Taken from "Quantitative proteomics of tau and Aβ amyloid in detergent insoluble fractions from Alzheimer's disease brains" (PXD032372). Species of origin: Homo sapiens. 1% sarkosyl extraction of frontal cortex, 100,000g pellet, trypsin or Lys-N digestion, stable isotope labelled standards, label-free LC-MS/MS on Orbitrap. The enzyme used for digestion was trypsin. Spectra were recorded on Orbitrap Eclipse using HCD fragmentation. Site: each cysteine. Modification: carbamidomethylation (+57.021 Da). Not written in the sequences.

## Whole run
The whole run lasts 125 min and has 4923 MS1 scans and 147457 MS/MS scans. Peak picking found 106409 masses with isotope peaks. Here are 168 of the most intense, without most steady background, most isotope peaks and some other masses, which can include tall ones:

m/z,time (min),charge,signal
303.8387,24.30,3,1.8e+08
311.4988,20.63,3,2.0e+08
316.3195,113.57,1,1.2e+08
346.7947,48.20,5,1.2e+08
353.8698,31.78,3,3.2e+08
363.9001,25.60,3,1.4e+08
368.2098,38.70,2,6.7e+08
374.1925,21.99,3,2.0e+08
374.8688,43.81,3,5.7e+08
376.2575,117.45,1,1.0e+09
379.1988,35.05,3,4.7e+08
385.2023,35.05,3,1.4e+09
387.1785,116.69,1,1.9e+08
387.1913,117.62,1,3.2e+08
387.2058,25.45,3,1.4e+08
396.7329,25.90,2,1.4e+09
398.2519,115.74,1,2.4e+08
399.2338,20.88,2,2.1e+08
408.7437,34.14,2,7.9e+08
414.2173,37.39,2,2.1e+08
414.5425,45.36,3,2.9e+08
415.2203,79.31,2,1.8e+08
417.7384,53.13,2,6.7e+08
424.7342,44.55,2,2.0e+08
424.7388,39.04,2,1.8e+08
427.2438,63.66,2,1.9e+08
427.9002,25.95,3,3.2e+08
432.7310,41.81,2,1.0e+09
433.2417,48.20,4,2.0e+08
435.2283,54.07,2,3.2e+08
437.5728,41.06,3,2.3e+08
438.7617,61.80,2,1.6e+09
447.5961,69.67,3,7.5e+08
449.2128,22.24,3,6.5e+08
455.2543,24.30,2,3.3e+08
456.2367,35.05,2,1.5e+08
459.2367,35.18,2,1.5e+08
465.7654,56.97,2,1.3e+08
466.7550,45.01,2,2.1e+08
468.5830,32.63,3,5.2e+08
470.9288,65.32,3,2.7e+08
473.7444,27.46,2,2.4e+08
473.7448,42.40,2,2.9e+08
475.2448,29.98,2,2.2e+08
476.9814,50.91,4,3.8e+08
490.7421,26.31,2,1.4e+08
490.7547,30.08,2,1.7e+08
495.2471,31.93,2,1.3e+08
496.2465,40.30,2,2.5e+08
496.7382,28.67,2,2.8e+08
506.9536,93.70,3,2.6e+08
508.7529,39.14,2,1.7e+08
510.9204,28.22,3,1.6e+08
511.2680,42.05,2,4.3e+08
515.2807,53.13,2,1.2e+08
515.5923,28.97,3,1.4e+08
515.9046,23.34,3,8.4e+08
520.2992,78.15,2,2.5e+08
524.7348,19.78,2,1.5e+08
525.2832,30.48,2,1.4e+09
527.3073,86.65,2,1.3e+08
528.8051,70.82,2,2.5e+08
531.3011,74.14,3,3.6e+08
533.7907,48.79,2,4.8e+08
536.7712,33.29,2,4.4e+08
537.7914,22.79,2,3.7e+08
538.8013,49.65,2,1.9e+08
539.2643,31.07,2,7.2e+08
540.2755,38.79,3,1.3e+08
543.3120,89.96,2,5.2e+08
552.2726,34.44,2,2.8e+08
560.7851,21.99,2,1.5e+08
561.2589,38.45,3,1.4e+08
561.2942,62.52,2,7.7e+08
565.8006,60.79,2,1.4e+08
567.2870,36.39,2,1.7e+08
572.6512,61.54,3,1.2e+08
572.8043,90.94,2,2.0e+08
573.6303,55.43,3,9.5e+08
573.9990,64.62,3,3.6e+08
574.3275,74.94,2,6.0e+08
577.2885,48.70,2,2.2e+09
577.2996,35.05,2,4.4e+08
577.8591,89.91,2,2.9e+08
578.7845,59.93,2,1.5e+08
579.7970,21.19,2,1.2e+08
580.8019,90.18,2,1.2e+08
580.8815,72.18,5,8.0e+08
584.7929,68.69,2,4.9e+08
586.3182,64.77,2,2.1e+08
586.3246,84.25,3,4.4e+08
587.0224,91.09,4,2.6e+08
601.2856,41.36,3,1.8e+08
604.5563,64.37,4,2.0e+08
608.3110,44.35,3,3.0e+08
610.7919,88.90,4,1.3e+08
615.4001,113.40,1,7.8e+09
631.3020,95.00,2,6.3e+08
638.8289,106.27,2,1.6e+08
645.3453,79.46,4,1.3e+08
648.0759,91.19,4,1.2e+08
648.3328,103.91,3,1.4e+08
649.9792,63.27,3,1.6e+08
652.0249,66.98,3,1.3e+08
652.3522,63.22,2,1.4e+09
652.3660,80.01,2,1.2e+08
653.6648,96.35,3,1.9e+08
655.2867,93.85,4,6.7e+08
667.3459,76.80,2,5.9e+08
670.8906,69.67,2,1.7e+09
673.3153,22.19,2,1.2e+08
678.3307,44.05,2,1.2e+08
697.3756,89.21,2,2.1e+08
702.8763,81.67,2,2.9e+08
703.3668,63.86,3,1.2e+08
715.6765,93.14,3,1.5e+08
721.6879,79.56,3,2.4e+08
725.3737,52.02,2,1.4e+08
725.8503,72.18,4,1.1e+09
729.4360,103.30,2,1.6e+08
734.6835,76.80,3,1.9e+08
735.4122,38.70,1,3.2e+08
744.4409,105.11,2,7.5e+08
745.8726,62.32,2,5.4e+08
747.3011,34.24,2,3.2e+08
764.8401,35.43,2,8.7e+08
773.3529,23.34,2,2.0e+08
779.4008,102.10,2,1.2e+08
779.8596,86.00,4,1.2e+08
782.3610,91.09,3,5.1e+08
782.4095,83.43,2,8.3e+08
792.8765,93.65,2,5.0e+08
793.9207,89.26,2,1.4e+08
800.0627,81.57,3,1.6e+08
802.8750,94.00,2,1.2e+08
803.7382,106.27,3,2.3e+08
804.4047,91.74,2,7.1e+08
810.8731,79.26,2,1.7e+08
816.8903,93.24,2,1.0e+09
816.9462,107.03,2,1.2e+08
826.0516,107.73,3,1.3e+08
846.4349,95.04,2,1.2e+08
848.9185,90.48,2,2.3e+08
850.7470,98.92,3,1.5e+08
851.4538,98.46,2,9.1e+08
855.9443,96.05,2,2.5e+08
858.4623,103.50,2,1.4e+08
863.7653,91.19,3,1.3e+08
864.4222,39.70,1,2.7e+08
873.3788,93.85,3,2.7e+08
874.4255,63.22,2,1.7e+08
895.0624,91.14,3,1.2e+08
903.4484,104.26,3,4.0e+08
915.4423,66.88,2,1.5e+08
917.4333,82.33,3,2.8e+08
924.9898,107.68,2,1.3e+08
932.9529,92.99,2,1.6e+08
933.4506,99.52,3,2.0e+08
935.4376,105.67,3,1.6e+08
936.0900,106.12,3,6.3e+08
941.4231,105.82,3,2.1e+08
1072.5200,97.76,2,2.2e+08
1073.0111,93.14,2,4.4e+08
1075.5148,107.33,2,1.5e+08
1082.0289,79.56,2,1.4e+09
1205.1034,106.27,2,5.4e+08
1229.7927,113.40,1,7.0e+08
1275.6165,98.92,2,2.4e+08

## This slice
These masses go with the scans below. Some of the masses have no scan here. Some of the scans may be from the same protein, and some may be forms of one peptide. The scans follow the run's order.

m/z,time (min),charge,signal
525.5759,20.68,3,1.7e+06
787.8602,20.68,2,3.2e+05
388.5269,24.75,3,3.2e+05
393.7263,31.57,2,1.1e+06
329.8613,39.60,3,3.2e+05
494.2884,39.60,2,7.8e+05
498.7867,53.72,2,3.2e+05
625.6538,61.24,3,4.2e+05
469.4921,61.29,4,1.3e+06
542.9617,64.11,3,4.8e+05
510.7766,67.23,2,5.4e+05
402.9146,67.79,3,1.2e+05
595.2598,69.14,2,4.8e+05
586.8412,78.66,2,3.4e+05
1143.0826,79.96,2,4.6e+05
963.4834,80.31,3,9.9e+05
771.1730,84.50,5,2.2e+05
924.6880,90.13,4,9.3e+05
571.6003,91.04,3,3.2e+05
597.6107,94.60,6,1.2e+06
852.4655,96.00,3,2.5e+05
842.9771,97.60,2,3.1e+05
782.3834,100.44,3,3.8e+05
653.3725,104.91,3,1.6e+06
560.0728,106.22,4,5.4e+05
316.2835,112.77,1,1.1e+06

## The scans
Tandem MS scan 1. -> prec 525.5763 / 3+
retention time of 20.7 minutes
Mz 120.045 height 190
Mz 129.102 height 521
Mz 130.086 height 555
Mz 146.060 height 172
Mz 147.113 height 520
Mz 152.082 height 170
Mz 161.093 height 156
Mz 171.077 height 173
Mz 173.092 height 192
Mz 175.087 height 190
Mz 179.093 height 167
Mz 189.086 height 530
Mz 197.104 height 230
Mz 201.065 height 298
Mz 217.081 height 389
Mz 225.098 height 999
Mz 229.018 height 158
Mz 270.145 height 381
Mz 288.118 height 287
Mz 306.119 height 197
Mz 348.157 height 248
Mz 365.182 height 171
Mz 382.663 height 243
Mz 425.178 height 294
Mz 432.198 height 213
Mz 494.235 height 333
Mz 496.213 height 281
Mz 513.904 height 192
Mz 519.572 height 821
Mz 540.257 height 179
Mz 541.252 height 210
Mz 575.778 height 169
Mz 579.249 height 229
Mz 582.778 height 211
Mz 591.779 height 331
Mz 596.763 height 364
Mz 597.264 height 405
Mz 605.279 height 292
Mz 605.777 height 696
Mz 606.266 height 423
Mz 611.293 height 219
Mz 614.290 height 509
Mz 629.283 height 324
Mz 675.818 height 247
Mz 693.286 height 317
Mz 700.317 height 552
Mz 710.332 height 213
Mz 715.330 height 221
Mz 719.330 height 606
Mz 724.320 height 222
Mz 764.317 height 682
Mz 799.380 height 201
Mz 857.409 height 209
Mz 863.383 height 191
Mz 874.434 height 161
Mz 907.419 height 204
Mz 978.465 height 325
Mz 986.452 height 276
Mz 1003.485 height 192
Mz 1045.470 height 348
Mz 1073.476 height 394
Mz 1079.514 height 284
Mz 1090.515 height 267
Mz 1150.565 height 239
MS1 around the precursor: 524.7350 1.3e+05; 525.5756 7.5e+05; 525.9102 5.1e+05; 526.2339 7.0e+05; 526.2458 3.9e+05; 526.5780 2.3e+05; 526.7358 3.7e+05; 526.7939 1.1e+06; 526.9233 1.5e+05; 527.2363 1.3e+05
Best match: HSEAATAQREEW[Dioxidation]K - high
From: Heterogeneous nuclear ribonucleoprotein D0 (HNRNPD, Q14103)
Matched peaks: 225.098 b(2), 519.572 prec-H2O+++, 605.777 b(11)++, 719.330 y(12)++, 130.086 y(1)-NH3, 189.086 internal SE-CO, 129.102 y(1)-H2O, 147.113 y(1), 597.264 b(6), 217.081 internal SE, 596.763 b(11)-H2O++, 978.465 y(7), 425.178 b(4), 288.118 internal SEA, 1079.514 y(8), 496.213 b(5), 348.157 y(2)-NH3, 675.818 y(11)++, 1150.565 y(9), 197.104 a(2), 579.249 b(6)-H2O, 611.293 y(10)++, 710.332 y(12)-H2O++, 541.252 b(10)++, 907.419 y(6), 173.092 internal AT, 540.257 y(8)++, 365.182 y(2), 575.778 y(9)++

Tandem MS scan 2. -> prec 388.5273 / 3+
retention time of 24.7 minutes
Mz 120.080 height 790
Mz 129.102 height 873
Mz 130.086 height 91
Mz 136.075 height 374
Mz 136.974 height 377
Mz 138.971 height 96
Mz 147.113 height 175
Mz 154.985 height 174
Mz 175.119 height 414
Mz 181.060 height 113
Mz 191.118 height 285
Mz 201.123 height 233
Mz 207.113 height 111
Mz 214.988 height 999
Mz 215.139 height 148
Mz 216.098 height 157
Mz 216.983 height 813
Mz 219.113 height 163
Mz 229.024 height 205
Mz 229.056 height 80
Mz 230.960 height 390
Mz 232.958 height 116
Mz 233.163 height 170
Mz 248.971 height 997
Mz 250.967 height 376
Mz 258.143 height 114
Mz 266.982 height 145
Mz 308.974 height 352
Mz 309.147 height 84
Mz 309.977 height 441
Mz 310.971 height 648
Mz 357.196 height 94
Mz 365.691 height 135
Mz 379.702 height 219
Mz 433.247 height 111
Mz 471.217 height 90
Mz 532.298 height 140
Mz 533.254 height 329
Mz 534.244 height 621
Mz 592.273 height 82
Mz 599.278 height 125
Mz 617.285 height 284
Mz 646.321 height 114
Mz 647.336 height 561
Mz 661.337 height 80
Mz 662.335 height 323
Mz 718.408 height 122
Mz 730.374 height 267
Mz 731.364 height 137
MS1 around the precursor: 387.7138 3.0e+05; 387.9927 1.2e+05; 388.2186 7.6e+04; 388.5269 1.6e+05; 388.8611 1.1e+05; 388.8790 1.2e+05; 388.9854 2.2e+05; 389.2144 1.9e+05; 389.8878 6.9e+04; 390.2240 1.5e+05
Best match: GVNYIPSEER - high
From: FERM and PDZ domain-containing protein 4 (FRMPD4, Q14CM0)
Matched peaks: 129.102 a(2), 175.119 y(1), 136.075 Imm-Y, 617.285 y(5), 730.374 y(6), 731.364 b(7), 365.691 y(6)++, 599.278 y(5)-H2O, 309.147 y(5)++

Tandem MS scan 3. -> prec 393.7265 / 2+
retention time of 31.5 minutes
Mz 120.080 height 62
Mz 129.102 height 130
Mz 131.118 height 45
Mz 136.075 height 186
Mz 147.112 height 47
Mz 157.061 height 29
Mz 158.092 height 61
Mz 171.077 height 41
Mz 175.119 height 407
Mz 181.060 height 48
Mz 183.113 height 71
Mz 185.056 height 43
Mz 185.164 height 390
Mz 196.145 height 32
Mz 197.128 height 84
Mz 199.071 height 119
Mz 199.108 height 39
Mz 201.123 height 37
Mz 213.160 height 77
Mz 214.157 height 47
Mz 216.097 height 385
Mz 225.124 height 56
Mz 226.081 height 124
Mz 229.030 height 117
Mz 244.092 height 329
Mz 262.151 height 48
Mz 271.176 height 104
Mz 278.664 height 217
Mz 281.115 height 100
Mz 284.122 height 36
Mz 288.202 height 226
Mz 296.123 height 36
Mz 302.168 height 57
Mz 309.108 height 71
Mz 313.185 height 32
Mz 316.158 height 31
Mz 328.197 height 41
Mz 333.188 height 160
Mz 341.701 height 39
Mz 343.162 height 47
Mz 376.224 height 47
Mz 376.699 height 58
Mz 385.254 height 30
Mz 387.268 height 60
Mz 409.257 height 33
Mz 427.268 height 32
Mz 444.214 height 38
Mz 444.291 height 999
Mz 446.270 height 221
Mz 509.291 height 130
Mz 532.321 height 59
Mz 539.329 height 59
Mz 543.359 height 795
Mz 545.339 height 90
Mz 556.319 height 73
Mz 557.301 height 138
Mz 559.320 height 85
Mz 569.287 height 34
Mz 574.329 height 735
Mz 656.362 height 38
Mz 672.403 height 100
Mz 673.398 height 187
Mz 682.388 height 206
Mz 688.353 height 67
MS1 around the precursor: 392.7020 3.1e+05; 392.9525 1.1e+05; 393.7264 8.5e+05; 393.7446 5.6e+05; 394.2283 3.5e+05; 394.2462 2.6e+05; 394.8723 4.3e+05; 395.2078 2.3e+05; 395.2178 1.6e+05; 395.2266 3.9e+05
Best match: NEVGVLR - very high
From: Serine/threonine-protein kinase B-raf (BRAF, P15056)
Matched peaks: 444.291 y(4), 543.359 y(5), 175.119 y(1), 216.097 a(2), 244.092 b(2), 288.202 y(2), 226.081 b(2)-H2O, 271.176 y(2)-NH3, 672.403 y(6), 158.092 y(1)-NH3, 387.268 y(3), 343.162 b(3), 427.268 y(4)-NH3
Looks chimeric with: LVQIASR [z=2] - 213.160 b(2), 262.151 y(2), 333.188 y(3), 446.270 y(4), 574.329 y(5), 673.398 y(6)

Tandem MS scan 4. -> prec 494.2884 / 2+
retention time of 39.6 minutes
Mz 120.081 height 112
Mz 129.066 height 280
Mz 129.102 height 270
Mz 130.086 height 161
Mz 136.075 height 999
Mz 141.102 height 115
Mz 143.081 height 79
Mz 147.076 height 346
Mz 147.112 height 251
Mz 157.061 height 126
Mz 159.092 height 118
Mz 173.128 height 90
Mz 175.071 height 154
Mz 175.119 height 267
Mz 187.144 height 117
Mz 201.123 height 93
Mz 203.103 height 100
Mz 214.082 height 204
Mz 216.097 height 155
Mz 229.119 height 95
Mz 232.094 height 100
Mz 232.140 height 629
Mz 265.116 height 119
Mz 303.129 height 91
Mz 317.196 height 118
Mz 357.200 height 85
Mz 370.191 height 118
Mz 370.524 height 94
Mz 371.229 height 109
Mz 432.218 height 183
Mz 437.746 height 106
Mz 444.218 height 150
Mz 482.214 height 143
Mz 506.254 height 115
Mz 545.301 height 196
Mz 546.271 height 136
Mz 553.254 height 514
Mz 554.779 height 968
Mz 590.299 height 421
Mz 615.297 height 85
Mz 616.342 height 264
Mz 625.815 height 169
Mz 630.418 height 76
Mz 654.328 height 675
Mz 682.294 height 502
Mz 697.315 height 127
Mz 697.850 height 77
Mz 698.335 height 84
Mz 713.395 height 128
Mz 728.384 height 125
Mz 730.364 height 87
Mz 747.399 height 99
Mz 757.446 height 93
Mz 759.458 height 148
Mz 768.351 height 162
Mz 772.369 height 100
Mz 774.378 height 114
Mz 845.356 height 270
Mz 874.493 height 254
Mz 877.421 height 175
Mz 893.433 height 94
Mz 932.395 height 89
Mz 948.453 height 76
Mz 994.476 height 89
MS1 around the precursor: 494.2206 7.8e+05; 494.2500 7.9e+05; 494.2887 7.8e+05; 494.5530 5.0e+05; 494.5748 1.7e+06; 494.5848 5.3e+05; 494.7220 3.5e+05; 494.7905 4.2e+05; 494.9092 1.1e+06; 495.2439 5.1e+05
Best match: LDEKELLK - high
From: Rab3 GTPase-activating protein non-catalytic subunit (RAB3GAP2, Q9H2M9)
Matched peaks: 129.102 y(1)-H2O, 874.493 y(7), 147.112 y(1), 130.086 y(1)-NH3, 759.458 y(6), 728.384 b(6), 371.229 y(6)-H2O++, 437.746 y(7)++, 229.119 b(2), 201.123 a(2), 615.297 b(5), 630.418 y(5)
Looks chimeric with: SLHTEEAPALDAAR [z=3] - 175.119 y(1), 432.218 y(4), 545.301 y(5), 616.342 y(6), 697.315 b(6), 713.395 y(7), 768.351 b(7)

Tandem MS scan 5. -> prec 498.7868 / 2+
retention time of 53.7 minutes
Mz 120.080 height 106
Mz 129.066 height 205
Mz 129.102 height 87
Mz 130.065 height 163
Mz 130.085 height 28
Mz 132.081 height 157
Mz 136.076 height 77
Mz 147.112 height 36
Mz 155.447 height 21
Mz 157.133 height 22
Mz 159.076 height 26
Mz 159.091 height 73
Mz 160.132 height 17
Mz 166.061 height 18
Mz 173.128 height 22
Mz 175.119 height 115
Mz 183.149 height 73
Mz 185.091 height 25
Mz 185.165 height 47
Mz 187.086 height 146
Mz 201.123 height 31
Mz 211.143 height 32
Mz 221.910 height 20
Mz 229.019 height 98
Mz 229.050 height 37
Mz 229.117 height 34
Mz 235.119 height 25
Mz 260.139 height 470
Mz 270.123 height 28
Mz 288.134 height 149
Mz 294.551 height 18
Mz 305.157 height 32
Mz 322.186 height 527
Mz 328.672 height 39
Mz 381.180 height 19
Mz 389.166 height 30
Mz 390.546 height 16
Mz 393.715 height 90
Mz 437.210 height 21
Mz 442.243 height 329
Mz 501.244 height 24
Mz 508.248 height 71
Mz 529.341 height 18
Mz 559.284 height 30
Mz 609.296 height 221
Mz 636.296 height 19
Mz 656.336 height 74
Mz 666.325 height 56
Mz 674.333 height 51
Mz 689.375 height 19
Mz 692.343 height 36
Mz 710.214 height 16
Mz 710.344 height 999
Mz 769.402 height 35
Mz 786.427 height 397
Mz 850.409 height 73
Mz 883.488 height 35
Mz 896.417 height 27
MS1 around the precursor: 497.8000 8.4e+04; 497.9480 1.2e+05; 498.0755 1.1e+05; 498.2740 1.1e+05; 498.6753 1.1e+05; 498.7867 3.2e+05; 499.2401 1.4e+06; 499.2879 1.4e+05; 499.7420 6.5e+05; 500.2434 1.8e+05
Best match: LPPCQLLR - very high
From: Ras and Rab interactor 1 (RIN1, Q13671)
Matched peaks: 786.427 y(6), 442.243 y(7)++, 175.119 y(1), 393.715 y(6)++, 183.149 a(2), 692.343 b(6)-NH3, 769.402 y(6)-NH3, 883.488 y(7), 211.143 b(2), 689.375 y(5), 529.341 y(4)
Looks chimeric with: TWTTADFR [z=2] - 288.134 b(2), 322.186 y(2), 437.210 y(3), 508.248 y(4), 609.296 y(5), 710.344 y(6)

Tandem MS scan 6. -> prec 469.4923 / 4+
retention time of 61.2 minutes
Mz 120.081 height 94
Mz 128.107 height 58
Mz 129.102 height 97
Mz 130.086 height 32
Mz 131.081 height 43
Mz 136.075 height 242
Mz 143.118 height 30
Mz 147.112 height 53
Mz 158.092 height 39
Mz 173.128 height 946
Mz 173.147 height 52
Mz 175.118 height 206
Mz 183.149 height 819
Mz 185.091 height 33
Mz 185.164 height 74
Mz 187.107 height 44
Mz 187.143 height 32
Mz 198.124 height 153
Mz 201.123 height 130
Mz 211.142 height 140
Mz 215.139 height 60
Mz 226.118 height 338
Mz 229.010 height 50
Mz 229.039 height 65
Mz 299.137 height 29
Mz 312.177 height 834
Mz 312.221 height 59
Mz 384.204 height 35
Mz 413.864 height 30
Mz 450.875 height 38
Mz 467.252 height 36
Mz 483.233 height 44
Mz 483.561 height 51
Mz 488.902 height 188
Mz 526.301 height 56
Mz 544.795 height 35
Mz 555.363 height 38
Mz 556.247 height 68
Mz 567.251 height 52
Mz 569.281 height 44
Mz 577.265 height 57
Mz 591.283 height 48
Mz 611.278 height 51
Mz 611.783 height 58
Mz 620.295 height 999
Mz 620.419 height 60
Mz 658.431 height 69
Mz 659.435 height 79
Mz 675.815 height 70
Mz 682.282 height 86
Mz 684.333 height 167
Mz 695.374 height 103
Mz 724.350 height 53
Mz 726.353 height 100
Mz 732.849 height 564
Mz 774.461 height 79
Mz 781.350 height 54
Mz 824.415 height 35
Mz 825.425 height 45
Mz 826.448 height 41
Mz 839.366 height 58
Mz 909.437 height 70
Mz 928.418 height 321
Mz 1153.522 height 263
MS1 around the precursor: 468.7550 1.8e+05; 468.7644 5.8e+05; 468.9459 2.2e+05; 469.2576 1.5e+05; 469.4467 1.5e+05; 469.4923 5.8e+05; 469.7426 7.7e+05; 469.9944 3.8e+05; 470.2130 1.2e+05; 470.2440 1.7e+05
Best match: SIPIPQPFRPADEDHR - very high
From: Serine/threonine-protein kinase B-raf (BRAF, P15056)
Matched peaks: 620.295 y(10)++, 173.128 a(2), 312.177 y(2), 183.149 internal IP-CO, 732.849 y(12)++, 226.118 internal PQ, 175.118 y(1), 488.902 y(12)+++, 198.124 internal PQ-CO, 211.142 internal IP, 201.123 b(2), 120.081 Imm-F, 675.815 y(11)-NH3++, 556.247 y(4), 839.366 y(7), 611.783 y(10)-NH3++, 158.092 y(1)-NH3, 413.864 y(10)+++

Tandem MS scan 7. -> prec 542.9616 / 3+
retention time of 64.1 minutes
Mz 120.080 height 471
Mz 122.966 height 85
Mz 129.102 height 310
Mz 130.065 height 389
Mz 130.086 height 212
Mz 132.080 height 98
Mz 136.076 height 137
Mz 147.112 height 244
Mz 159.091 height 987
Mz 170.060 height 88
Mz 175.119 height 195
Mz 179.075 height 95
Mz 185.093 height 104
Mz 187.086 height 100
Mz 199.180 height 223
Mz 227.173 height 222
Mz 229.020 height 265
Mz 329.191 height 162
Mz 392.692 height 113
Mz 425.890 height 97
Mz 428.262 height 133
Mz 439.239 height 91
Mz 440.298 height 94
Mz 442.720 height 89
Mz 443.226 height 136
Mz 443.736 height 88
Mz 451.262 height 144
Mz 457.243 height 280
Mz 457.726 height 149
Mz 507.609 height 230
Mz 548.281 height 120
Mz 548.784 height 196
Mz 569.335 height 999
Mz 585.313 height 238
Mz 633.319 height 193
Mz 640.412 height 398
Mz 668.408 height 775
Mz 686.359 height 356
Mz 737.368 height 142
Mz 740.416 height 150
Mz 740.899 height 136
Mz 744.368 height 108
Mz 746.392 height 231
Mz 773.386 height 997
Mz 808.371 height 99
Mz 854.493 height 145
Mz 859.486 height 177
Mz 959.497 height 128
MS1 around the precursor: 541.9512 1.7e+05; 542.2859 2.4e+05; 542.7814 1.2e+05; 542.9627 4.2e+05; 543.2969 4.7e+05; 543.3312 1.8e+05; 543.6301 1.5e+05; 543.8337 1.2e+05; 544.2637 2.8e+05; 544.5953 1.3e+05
Best match: RGILEVWSTQQGPR - very high
From: Rab3 GTPase-activating protein non-catalytic subunit (RAB3GAP2, Q9H2M9)
Matched peaks: 569.335 b(5), 773.386 y(7), 159.091 Imm-W, 668.408 b(6), 640.412 a(6), 686.359 y(6), 457.243 y(4), 585.313 y(5), 175.119 y(1), 329.191 y(3), 854.493 b(7), 440.298 b(4), 439.239 y(4)-H2O

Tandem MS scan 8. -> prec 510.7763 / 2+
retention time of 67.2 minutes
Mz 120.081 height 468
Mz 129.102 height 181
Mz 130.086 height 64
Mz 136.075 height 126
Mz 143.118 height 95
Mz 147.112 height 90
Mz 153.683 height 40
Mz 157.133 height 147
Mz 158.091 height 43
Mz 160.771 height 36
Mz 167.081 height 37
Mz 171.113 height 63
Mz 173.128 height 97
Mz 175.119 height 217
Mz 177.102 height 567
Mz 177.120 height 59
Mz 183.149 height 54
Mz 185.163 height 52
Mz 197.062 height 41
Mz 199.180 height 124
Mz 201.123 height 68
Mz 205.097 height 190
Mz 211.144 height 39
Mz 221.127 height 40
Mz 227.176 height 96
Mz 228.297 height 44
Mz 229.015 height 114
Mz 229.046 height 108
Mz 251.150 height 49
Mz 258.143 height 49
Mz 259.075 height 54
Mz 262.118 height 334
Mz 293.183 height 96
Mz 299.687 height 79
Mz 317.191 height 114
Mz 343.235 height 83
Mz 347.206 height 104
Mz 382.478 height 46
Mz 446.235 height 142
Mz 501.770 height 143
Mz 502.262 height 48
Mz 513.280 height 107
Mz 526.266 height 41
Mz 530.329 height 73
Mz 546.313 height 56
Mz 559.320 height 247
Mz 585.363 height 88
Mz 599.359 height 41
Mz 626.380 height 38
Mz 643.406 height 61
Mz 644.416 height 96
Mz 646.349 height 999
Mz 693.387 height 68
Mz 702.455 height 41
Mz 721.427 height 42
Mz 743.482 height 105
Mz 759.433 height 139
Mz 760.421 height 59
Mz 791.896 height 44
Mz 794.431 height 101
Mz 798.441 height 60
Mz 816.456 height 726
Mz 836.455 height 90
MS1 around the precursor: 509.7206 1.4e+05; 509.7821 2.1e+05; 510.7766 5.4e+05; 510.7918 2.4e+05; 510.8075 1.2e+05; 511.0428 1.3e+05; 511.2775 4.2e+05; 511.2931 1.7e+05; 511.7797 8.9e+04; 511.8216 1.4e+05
Best match: FGGDRVIEK - high
From: Acetyl-CoA carboxylase 2 (ACACB, O00763)
Matched peaks: 816.456 y(7), 177.102 a(2), 120.081 Imm-F, 262.118 b(3), 205.097 b(2), 129.102 y(1)-H2O, 501.770 prec-H2O++, 759.433 y(6), 147.112 y(1), 130.086 y(1)-NH3, 798.441 y(7)-H2O, 258.143 y(2)-H2O, 502.262 prec-NH3++

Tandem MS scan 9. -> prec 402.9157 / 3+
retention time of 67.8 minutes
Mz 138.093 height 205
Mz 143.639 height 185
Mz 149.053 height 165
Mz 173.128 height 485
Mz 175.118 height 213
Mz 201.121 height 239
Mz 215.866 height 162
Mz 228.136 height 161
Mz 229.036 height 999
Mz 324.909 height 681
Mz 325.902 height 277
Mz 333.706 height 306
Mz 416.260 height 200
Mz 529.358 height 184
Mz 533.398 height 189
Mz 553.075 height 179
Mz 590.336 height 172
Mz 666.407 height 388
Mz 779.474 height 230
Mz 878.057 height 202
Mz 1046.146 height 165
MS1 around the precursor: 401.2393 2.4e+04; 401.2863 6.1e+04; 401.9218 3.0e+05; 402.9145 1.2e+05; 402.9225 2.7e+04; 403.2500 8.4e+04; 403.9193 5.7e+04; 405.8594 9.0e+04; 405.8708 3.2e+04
Best match: SLVQLHLAGLR - very high
From: F-box/LRR-repeat protein 15 (FBXL15, Q9H469)
Matched peaks: 173.128 a(2), 666.407 y(6), 333.706 y(6)++, 201.121 b(2), 779.474 y(7), 175.118 y(1), 416.260 y(4)

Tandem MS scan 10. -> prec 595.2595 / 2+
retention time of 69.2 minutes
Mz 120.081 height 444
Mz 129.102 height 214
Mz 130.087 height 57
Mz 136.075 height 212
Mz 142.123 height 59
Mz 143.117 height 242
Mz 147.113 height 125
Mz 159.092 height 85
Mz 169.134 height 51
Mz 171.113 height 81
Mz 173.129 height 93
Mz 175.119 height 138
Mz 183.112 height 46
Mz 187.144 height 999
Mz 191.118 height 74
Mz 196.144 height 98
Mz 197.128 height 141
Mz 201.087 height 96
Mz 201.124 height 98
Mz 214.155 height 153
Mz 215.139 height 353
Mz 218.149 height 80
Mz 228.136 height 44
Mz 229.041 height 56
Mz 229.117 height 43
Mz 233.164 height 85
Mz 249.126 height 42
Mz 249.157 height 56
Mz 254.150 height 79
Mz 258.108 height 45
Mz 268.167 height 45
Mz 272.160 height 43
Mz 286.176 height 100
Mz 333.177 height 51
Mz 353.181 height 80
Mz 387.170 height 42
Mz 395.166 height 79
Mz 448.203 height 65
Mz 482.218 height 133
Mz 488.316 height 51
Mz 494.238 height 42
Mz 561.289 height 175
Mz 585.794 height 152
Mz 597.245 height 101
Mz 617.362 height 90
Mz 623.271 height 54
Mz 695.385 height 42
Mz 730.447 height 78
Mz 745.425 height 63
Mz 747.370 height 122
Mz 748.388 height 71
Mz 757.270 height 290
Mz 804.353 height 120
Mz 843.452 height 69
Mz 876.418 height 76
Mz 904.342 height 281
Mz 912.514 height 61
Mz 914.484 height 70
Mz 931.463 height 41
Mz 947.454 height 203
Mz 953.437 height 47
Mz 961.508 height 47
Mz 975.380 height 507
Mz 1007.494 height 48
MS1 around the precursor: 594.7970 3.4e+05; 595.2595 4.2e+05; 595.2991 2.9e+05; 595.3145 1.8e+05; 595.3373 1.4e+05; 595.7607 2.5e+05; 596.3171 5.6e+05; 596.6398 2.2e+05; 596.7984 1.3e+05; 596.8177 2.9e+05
Best match: TLAFCDFCR - very high
From: Serine/threonine-protein kinase B-raf (BRAF, P15056)
Matched peaks: 187.144 a(2), 975.380 y(7), 120.081 Imm-F, 215.139 b(2), 757.270 y(5), 904.342 y(6), 197.128 b(2)-H2O, 175.119 y(1), 482.218 y(3), 597.245 y(4), 286.176 b(3), 268.167 b(3)-H2O

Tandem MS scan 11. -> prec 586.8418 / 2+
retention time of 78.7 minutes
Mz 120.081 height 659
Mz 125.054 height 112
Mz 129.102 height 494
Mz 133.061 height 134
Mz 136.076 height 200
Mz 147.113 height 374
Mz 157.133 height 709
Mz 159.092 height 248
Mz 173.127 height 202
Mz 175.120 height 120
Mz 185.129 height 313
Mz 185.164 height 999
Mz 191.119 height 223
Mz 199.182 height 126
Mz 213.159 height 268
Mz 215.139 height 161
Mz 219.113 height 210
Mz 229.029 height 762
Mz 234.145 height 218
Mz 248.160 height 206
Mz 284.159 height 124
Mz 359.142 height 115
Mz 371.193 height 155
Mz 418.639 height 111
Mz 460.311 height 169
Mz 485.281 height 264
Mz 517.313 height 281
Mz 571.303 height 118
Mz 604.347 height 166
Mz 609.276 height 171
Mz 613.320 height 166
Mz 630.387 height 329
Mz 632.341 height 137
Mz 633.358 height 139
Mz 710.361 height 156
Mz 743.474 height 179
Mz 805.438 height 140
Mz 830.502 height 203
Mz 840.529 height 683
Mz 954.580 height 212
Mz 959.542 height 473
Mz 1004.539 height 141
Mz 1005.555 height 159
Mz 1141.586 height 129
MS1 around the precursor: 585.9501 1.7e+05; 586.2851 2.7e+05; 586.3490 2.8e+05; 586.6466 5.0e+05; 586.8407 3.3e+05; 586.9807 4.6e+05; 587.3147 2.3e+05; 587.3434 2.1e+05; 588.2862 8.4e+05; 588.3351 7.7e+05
Best match: AFNPKEVLVR - high
Matched peaks: 840.529 y(7), 120.081 Imm-F, 191.119 a(2), 954.580 y(8), 219.113 b(2), 743.474 y(6), 175.120 y(1)

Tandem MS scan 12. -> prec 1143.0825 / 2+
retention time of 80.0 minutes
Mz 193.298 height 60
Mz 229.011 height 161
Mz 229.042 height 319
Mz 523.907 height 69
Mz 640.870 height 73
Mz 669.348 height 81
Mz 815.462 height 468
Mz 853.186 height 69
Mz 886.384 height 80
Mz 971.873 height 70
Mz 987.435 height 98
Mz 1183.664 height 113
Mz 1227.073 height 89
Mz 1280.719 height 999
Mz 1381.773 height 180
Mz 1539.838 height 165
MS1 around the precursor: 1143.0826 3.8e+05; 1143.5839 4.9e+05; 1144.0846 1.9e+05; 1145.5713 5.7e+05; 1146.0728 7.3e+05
Best match: GDGGSTTGLSATPPASLPGSLTNVK - low
From: Serine/threonine-protein kinase B-raf (BRAF, P15056), if the peptide is right
Matched peaks: 1280.719 y(13), 815.462 y(8), 1381.773 y(14), 1539.838 y(16), 1183.664 y(12), 987.435 b(12)-H2O, 886.384 b(11)-H2O, 640.870 y(13)++

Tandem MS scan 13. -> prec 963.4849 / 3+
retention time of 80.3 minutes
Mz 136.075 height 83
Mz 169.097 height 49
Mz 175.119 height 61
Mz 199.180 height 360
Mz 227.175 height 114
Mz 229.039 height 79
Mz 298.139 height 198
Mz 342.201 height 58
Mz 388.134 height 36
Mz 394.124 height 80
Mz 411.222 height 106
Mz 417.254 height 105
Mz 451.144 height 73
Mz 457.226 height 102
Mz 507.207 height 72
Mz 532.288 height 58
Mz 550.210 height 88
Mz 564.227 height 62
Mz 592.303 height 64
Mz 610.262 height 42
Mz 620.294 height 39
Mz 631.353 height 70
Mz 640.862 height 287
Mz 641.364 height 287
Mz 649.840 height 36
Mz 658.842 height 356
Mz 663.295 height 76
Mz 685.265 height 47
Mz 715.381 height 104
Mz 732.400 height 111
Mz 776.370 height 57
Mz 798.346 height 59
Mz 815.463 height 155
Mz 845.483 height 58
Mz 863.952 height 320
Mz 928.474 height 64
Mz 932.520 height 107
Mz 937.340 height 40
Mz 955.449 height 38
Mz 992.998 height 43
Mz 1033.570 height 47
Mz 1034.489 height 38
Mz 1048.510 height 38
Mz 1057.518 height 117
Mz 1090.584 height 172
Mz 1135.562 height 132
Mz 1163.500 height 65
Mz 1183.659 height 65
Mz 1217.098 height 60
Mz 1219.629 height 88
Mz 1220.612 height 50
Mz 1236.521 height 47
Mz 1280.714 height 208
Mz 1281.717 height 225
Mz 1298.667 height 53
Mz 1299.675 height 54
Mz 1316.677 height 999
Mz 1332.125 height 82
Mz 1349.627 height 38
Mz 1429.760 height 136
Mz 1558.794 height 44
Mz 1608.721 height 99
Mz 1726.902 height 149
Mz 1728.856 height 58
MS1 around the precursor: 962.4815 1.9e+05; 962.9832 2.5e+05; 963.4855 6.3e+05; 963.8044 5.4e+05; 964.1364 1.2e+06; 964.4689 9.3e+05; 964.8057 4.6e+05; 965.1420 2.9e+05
Best match: DQGFRGDGGSTTGLSATPPASLPGSLTNVK - low
From: Serine/threonine-protein kinase B-raf (BRAF, P15056), if the peptide is right
Matched peaks: 641.364 y(13)++ isotope, 640.862 y(13)++, 1281.717 y(13) isotope, 1280.714 y(13), 815.463 y(8), 1608.721 b(17), 1183.659 y(12), 1236.521 b(13), 1349.627 b(14)
Looks chimeric with: LIDDYGVEEEPAELPEGTSLTVDNKR [z=3] - 175.119 y(1), 227.175 b(2), 342.201 b(3), 417.254 y(3), 457.226 b(4), 620.294 b(5), 631.353 y(5), 732.400 y(6), 845.483 y(7), 932.520 y(8), 1090.584 y(10), 1163.500 b(10), 1219.629 y(11), 1316.677 y(12), 1429.760 y(13), 1558.794 y(14), 1726.902 y(16)

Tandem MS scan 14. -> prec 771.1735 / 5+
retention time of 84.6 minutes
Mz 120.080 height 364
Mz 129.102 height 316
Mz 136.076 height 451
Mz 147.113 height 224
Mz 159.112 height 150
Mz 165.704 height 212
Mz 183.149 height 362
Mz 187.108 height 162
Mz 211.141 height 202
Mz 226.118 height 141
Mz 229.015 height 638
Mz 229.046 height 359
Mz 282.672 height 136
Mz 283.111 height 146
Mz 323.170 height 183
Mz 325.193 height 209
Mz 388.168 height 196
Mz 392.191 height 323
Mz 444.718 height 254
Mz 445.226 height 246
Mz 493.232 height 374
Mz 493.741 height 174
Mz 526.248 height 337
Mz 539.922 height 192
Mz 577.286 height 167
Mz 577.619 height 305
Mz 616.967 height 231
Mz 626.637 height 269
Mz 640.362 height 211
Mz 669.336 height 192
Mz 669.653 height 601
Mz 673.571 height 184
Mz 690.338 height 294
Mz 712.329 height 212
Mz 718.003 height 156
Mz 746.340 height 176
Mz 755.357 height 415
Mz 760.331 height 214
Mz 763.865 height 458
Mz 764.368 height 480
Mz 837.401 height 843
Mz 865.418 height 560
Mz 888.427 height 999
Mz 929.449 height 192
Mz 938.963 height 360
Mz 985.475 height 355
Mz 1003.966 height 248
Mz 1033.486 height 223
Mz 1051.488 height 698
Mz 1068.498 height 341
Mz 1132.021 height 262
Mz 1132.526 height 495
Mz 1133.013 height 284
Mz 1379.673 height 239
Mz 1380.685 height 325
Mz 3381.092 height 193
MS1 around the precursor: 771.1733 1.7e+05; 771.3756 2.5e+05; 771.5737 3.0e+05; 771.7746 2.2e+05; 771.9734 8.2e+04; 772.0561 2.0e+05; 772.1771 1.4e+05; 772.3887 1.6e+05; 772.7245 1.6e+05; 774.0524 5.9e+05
Best match: RYGHGVSEEDKGFGPIFEEQPINTIYPEESLEGK - low
From: Contactin-1 (CNTN1, Q12860), if the peptide is right
Matched peaks: 888.427 y(8), 1051.488 y(9), 865.418 b(16)++, 1132.526 b(20)++ isotope, 136.076 Imm-Y, 120.080 Imm-F, 938.963 b(17)++, 526.248 y(9)++, 1380.685 y(12) isotope, 129.102 y(1)-H2O, 577.619 b(16)+++ isotope, 690.338 y(12)++, 1132.021 b(20)++, 444.718 y(8)++, 1379.673 y(12), 147.113 y(1), 1033.486 y(9)-H2O, 712.329 b(19)+++, 577.286 b(16)+++, 187.108 y(2)-NH3

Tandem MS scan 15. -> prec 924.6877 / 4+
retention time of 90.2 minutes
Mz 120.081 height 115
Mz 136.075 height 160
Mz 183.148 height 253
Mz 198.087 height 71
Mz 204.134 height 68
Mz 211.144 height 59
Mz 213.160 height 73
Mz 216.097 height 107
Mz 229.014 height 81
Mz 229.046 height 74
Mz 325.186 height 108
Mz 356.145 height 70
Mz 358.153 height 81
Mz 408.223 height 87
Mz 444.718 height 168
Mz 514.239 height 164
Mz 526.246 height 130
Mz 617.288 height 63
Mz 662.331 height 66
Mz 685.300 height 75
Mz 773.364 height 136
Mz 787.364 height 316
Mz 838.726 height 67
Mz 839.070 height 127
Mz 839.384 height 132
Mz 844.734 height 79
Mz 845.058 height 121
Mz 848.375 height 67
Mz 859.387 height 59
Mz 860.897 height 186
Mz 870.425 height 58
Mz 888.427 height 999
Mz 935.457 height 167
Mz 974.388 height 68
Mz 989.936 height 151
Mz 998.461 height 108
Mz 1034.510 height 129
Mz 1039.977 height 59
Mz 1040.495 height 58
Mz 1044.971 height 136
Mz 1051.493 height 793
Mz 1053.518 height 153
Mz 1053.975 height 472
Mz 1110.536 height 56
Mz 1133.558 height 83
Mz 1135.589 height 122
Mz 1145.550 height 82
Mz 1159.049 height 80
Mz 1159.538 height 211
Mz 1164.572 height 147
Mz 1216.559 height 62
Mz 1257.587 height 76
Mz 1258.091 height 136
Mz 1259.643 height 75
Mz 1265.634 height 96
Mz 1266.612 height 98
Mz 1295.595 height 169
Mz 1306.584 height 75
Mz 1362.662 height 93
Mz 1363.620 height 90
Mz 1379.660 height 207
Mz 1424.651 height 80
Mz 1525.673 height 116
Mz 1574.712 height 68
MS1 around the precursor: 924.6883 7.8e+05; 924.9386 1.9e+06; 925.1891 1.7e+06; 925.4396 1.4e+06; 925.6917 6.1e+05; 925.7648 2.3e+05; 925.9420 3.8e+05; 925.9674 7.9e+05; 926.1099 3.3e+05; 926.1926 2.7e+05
Best match: YGHGVSEEDKGFGPIFEEQPINTIYPEESLEGK - very high
From: Contactin-1 (CNTN1, Q12860)
Matched peaks: 888.427 y(8), 1051.493 y(9), 1053.975 b(19)++, 787.364 b(15)++, 183.148 internal PI-CO, 1379.660 y(12), 860.897 b(16)++, 444.718 y(8)++, 514.239 b(5), 136.075 Imm-Y, 1053.518 y(18)-NH3++, 989.936 b(18)++, 1164.572 y(10), 773.364 y(7)-H2O, 1044.971 b(19)-H2O++, 1258.091 b(23)-NH3++, 526.246 y(9)++, 120.081 Imm-F, 325.186 internal PIN, 216.097 internal NT, 1266.612 b(23)++, 1265.634 y(11), 1362.662 y(12)-NH3, 358.153 b(3), 1159.049 b(21)++, 844.734 b(23)+++, 1257.587 b(23)-H2O++, 685.300 internal PEESLE, 1306.584 b(12), 198.087 internal NT-H2O, 356.145 internal PEE, 204.134 y(2), 974.388 b(9), 662.331 y(6), 617.288 b(17)+++, 211.144 internal PI, 870.425 y(8)-H2O

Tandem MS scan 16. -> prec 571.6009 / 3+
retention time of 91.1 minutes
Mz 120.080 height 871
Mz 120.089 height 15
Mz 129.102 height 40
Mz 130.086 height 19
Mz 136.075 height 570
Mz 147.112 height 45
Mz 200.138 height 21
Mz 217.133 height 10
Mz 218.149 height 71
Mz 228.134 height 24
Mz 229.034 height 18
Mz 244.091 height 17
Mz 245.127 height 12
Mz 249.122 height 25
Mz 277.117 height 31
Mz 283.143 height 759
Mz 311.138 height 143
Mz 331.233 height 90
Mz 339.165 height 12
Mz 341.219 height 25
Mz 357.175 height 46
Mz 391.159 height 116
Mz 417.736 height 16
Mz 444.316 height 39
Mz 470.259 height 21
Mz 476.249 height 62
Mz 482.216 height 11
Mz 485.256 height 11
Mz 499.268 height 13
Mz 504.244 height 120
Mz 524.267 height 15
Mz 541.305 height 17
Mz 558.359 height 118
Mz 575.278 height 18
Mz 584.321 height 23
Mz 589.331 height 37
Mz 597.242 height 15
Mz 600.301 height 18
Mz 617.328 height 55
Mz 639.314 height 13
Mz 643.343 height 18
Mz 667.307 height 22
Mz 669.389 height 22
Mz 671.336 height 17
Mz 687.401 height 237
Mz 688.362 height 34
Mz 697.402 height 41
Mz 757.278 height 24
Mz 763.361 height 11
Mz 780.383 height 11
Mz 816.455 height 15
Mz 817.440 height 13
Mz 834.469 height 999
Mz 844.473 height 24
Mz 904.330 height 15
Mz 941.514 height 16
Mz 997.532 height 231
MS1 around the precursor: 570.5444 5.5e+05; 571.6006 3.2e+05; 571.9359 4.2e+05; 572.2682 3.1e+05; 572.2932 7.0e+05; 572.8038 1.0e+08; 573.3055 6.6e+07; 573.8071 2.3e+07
Relative to scan 10, the neutral mass is about 523.28 Da heavier. Recurring here: that scan's y(3), y(4), y(5) and y(6).
Best match: KTFFTLAFCDFCR - high
From: Serine/threonine-protein kinase B-raf (BRAF, P15056)
Matched peaks: 120.080 Imm-F, 757.278 y(5), 470.259 b(8)-NH3++, 904.330 y(6), 597.242 y(4), 482.216 y(3)

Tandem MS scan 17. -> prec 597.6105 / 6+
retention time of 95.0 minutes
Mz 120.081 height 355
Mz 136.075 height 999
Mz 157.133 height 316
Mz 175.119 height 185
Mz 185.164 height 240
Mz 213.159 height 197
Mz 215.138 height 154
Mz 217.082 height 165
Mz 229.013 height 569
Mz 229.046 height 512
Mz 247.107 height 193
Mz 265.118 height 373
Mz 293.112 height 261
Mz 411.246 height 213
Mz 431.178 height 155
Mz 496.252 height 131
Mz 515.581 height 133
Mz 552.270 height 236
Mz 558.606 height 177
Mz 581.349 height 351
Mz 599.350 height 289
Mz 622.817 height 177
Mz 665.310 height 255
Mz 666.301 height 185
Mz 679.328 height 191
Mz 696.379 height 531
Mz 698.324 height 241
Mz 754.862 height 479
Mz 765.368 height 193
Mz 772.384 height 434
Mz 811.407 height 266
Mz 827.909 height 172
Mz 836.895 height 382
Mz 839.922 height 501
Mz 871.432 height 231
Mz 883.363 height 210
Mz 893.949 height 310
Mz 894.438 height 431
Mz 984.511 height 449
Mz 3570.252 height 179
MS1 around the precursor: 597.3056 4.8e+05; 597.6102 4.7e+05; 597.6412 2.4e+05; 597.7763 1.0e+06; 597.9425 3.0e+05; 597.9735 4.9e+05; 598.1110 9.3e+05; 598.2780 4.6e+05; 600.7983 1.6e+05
Best match: no confident match

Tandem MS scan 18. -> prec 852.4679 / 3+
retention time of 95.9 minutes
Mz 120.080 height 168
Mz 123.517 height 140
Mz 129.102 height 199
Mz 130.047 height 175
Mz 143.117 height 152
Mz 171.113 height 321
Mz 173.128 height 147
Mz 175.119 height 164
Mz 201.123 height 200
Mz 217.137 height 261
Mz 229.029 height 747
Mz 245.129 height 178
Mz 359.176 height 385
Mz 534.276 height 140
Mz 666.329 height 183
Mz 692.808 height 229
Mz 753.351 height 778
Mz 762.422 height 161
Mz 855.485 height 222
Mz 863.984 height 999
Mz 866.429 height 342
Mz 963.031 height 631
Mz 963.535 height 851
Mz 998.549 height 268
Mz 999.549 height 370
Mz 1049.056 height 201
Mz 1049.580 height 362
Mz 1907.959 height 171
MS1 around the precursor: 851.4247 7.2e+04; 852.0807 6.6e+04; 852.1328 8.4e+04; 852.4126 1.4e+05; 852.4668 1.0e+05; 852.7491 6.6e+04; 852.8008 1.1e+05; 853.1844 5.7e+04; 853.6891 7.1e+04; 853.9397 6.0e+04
Best match: MLNVTAPTPQQLQAFKNEVGVLR selected as M+1 - high
From: Serine/threonine-protein kinase B-raf (BRAF, P15056)
Matched peaks: 863.984 y(15)++, 963.535 y(17)++ isotope, 963.031 y(17)++, 359.176 b(3), 998.549 y(18)++, 217.137 a(2), 855.485 y(15)-NH3++, 1049.056 y(19)++, 245.129 b(2), 120.080 Imm-F, 175.119 y(1)

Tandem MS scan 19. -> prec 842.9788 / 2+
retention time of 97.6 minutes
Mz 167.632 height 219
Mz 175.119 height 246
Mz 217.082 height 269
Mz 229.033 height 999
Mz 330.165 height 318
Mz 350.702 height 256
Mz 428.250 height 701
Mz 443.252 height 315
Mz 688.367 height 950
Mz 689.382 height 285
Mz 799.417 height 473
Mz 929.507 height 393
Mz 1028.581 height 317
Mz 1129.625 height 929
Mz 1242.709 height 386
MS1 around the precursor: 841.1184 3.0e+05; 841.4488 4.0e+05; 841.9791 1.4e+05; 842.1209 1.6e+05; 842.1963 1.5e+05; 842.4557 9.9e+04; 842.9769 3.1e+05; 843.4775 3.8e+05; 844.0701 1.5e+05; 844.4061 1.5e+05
Best match: ESILLTVIQPYPSPK - very high
From: FERM and PDZ domain-containing protein 4 (FRMPD4, Q14CM0)
Matched peaks: 688.367 y(6), 1129.625 y(10), 428.250 y(4), 929.507 y(8), 1242.709 y(11), 330.165 b(3), 1028.581 y(9), 443.252 b(4), 217.082 b(2)

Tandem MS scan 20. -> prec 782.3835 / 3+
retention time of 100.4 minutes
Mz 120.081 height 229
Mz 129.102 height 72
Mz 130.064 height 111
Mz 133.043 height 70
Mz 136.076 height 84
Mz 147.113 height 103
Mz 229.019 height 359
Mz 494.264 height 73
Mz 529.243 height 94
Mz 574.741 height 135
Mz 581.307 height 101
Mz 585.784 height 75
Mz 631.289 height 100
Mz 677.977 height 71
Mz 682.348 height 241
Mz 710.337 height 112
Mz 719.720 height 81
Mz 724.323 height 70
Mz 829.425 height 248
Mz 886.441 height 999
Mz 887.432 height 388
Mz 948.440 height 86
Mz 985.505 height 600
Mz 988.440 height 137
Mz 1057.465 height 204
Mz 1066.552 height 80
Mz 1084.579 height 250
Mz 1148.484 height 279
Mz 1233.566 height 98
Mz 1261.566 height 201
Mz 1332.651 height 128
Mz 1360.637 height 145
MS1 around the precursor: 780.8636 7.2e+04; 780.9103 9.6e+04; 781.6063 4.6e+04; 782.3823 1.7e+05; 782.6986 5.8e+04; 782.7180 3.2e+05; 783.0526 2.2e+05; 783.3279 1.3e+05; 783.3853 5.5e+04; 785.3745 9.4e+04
Best match: SSTGRPDWTCIVVGFTSGYVR - high
From: Rab3 GTPase-activating protein non-catalytic subunit (RAB3GAP2, Q9H2M9)
Matched peaks: 886.441 y(8), 985.505 y(9), 1148.484 b(10), 1084.579 y(10), 829.425 y(7), 682.348 y(6), 120.081 Imm-F, 1261.566 b(11), 1360.637 b(12), 988.440 b(9), 574.741 b(10)++, 581.307 y(5), 631.289 b(11)++, 1233.566 a(11), 136.076 Imm-Y, 1066.552 y(10)-H2O, 494.264 y(4), 133.043 Imm-C(cam)

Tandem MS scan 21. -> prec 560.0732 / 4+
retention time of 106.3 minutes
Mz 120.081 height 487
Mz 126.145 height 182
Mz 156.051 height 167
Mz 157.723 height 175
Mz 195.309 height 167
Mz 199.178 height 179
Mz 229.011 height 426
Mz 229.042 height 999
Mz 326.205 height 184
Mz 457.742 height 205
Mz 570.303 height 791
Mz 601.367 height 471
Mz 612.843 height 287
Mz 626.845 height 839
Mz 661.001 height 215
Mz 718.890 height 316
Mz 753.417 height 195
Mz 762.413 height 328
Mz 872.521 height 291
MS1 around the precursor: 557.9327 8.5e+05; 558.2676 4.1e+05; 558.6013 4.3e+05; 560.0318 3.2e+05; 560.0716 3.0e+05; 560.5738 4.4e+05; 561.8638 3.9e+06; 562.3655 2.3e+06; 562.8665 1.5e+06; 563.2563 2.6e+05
Best match: RDERPLFPQILASIELLAR - high
From: Serine/threonine-protein kinase B-raf (BRAF, P15056)
Matched peaks: 626.845 b(10)++, 570.303 b(9)++, 120.081 Imm-F, 601.367 y(5), 762.413 b(13)++, 872.521 y(8), 457.742 b(7)++, 753.417 b(13)-H2O++

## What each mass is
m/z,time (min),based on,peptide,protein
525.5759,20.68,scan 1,HSEAATAQREEW[Dioxidation]K,HNRNPD
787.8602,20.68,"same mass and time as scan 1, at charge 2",HSEAATAQREEW[Dioxidation]K,HNRNPD
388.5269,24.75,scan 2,GVNYIPSEER,FRMPD4
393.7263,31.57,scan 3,NEVGVLR,BRAF
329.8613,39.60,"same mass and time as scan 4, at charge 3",LDEKELLK,RAB3GAP2
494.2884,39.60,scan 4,LDEKELLK,RAB3GAP2
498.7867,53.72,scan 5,LPPCQLLR,RIN1
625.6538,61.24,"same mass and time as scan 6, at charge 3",SIPIPQPFRPADEDHR,BRAF
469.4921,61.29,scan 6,SIPIPQPFRPADEDHR,BRAF
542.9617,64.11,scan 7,RGILEVWSTQQGPR,RAB3GAP2
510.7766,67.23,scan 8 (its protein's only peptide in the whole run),FGGDRVIEK,ACACB (rests on one peptide)
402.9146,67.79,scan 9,SLVQLHLAGLR,FBXL15
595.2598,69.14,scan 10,TLAFCDFCR,BRAF
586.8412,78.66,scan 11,AFNPKEVLVR,-
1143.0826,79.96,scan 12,GDGGSTTGLSATPPASLPGSLTNVK (uncertain),"BRAF, if the peptide is right"
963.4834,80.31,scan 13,DQGFRGDGGSTTGLSATPPASLPGSLTNVK (uncertain),"BRAF, if the peptide is right"
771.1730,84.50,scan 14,RYGHGVSEEDKGFGPIFEEQPINTIYPEESLEGK (uncertain),"CNTN1, if the peptide is right"
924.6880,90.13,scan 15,YGHGVSEEDKGFGPIFEEQPINTIYPEESLEGK,CNTN1
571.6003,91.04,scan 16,KTFFTLAFCDFCR,BRAF
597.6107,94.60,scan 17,unassigned,-
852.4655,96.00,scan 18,MLNVTAPTPQQLQAFKNEVGVLR selected as M+1,BRAF
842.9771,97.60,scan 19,ESILLTVIQPYPSPK,FRMPD4
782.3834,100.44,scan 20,SSTGRPDWTCIVVGFTSGYVR,RAB3GAP2
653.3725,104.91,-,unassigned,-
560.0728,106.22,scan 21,RDERPLFPQILASIELLAR,BRAF
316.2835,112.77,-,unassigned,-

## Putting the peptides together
- Scans 2 and 19: 2 peptides of FERM and PDZ domain-containing protein 4 (FRMPD4, Q14CM0). These scans cover residues 145-159 and 1255-1264 of its 1322 residues.
- Scans 3, 6, 10, 16, 18 and 21: 6 peptides of Serine/threonine-protein kinase B-raf (BRAF, P15056). These scans cover residues 240-252, 339-354, 484-506 and 701-719 of its 766 residues. Scans 12 and 13 may belong here too.
- Scans 4, 7 and 20: 3 peptides of Rab3 GTPase-activating protein non-catalytic subunit (RAB3GAP2, Q9H2M9). These scans cover residues 146-166, 472-485 and 674-681 of its 1393 residues.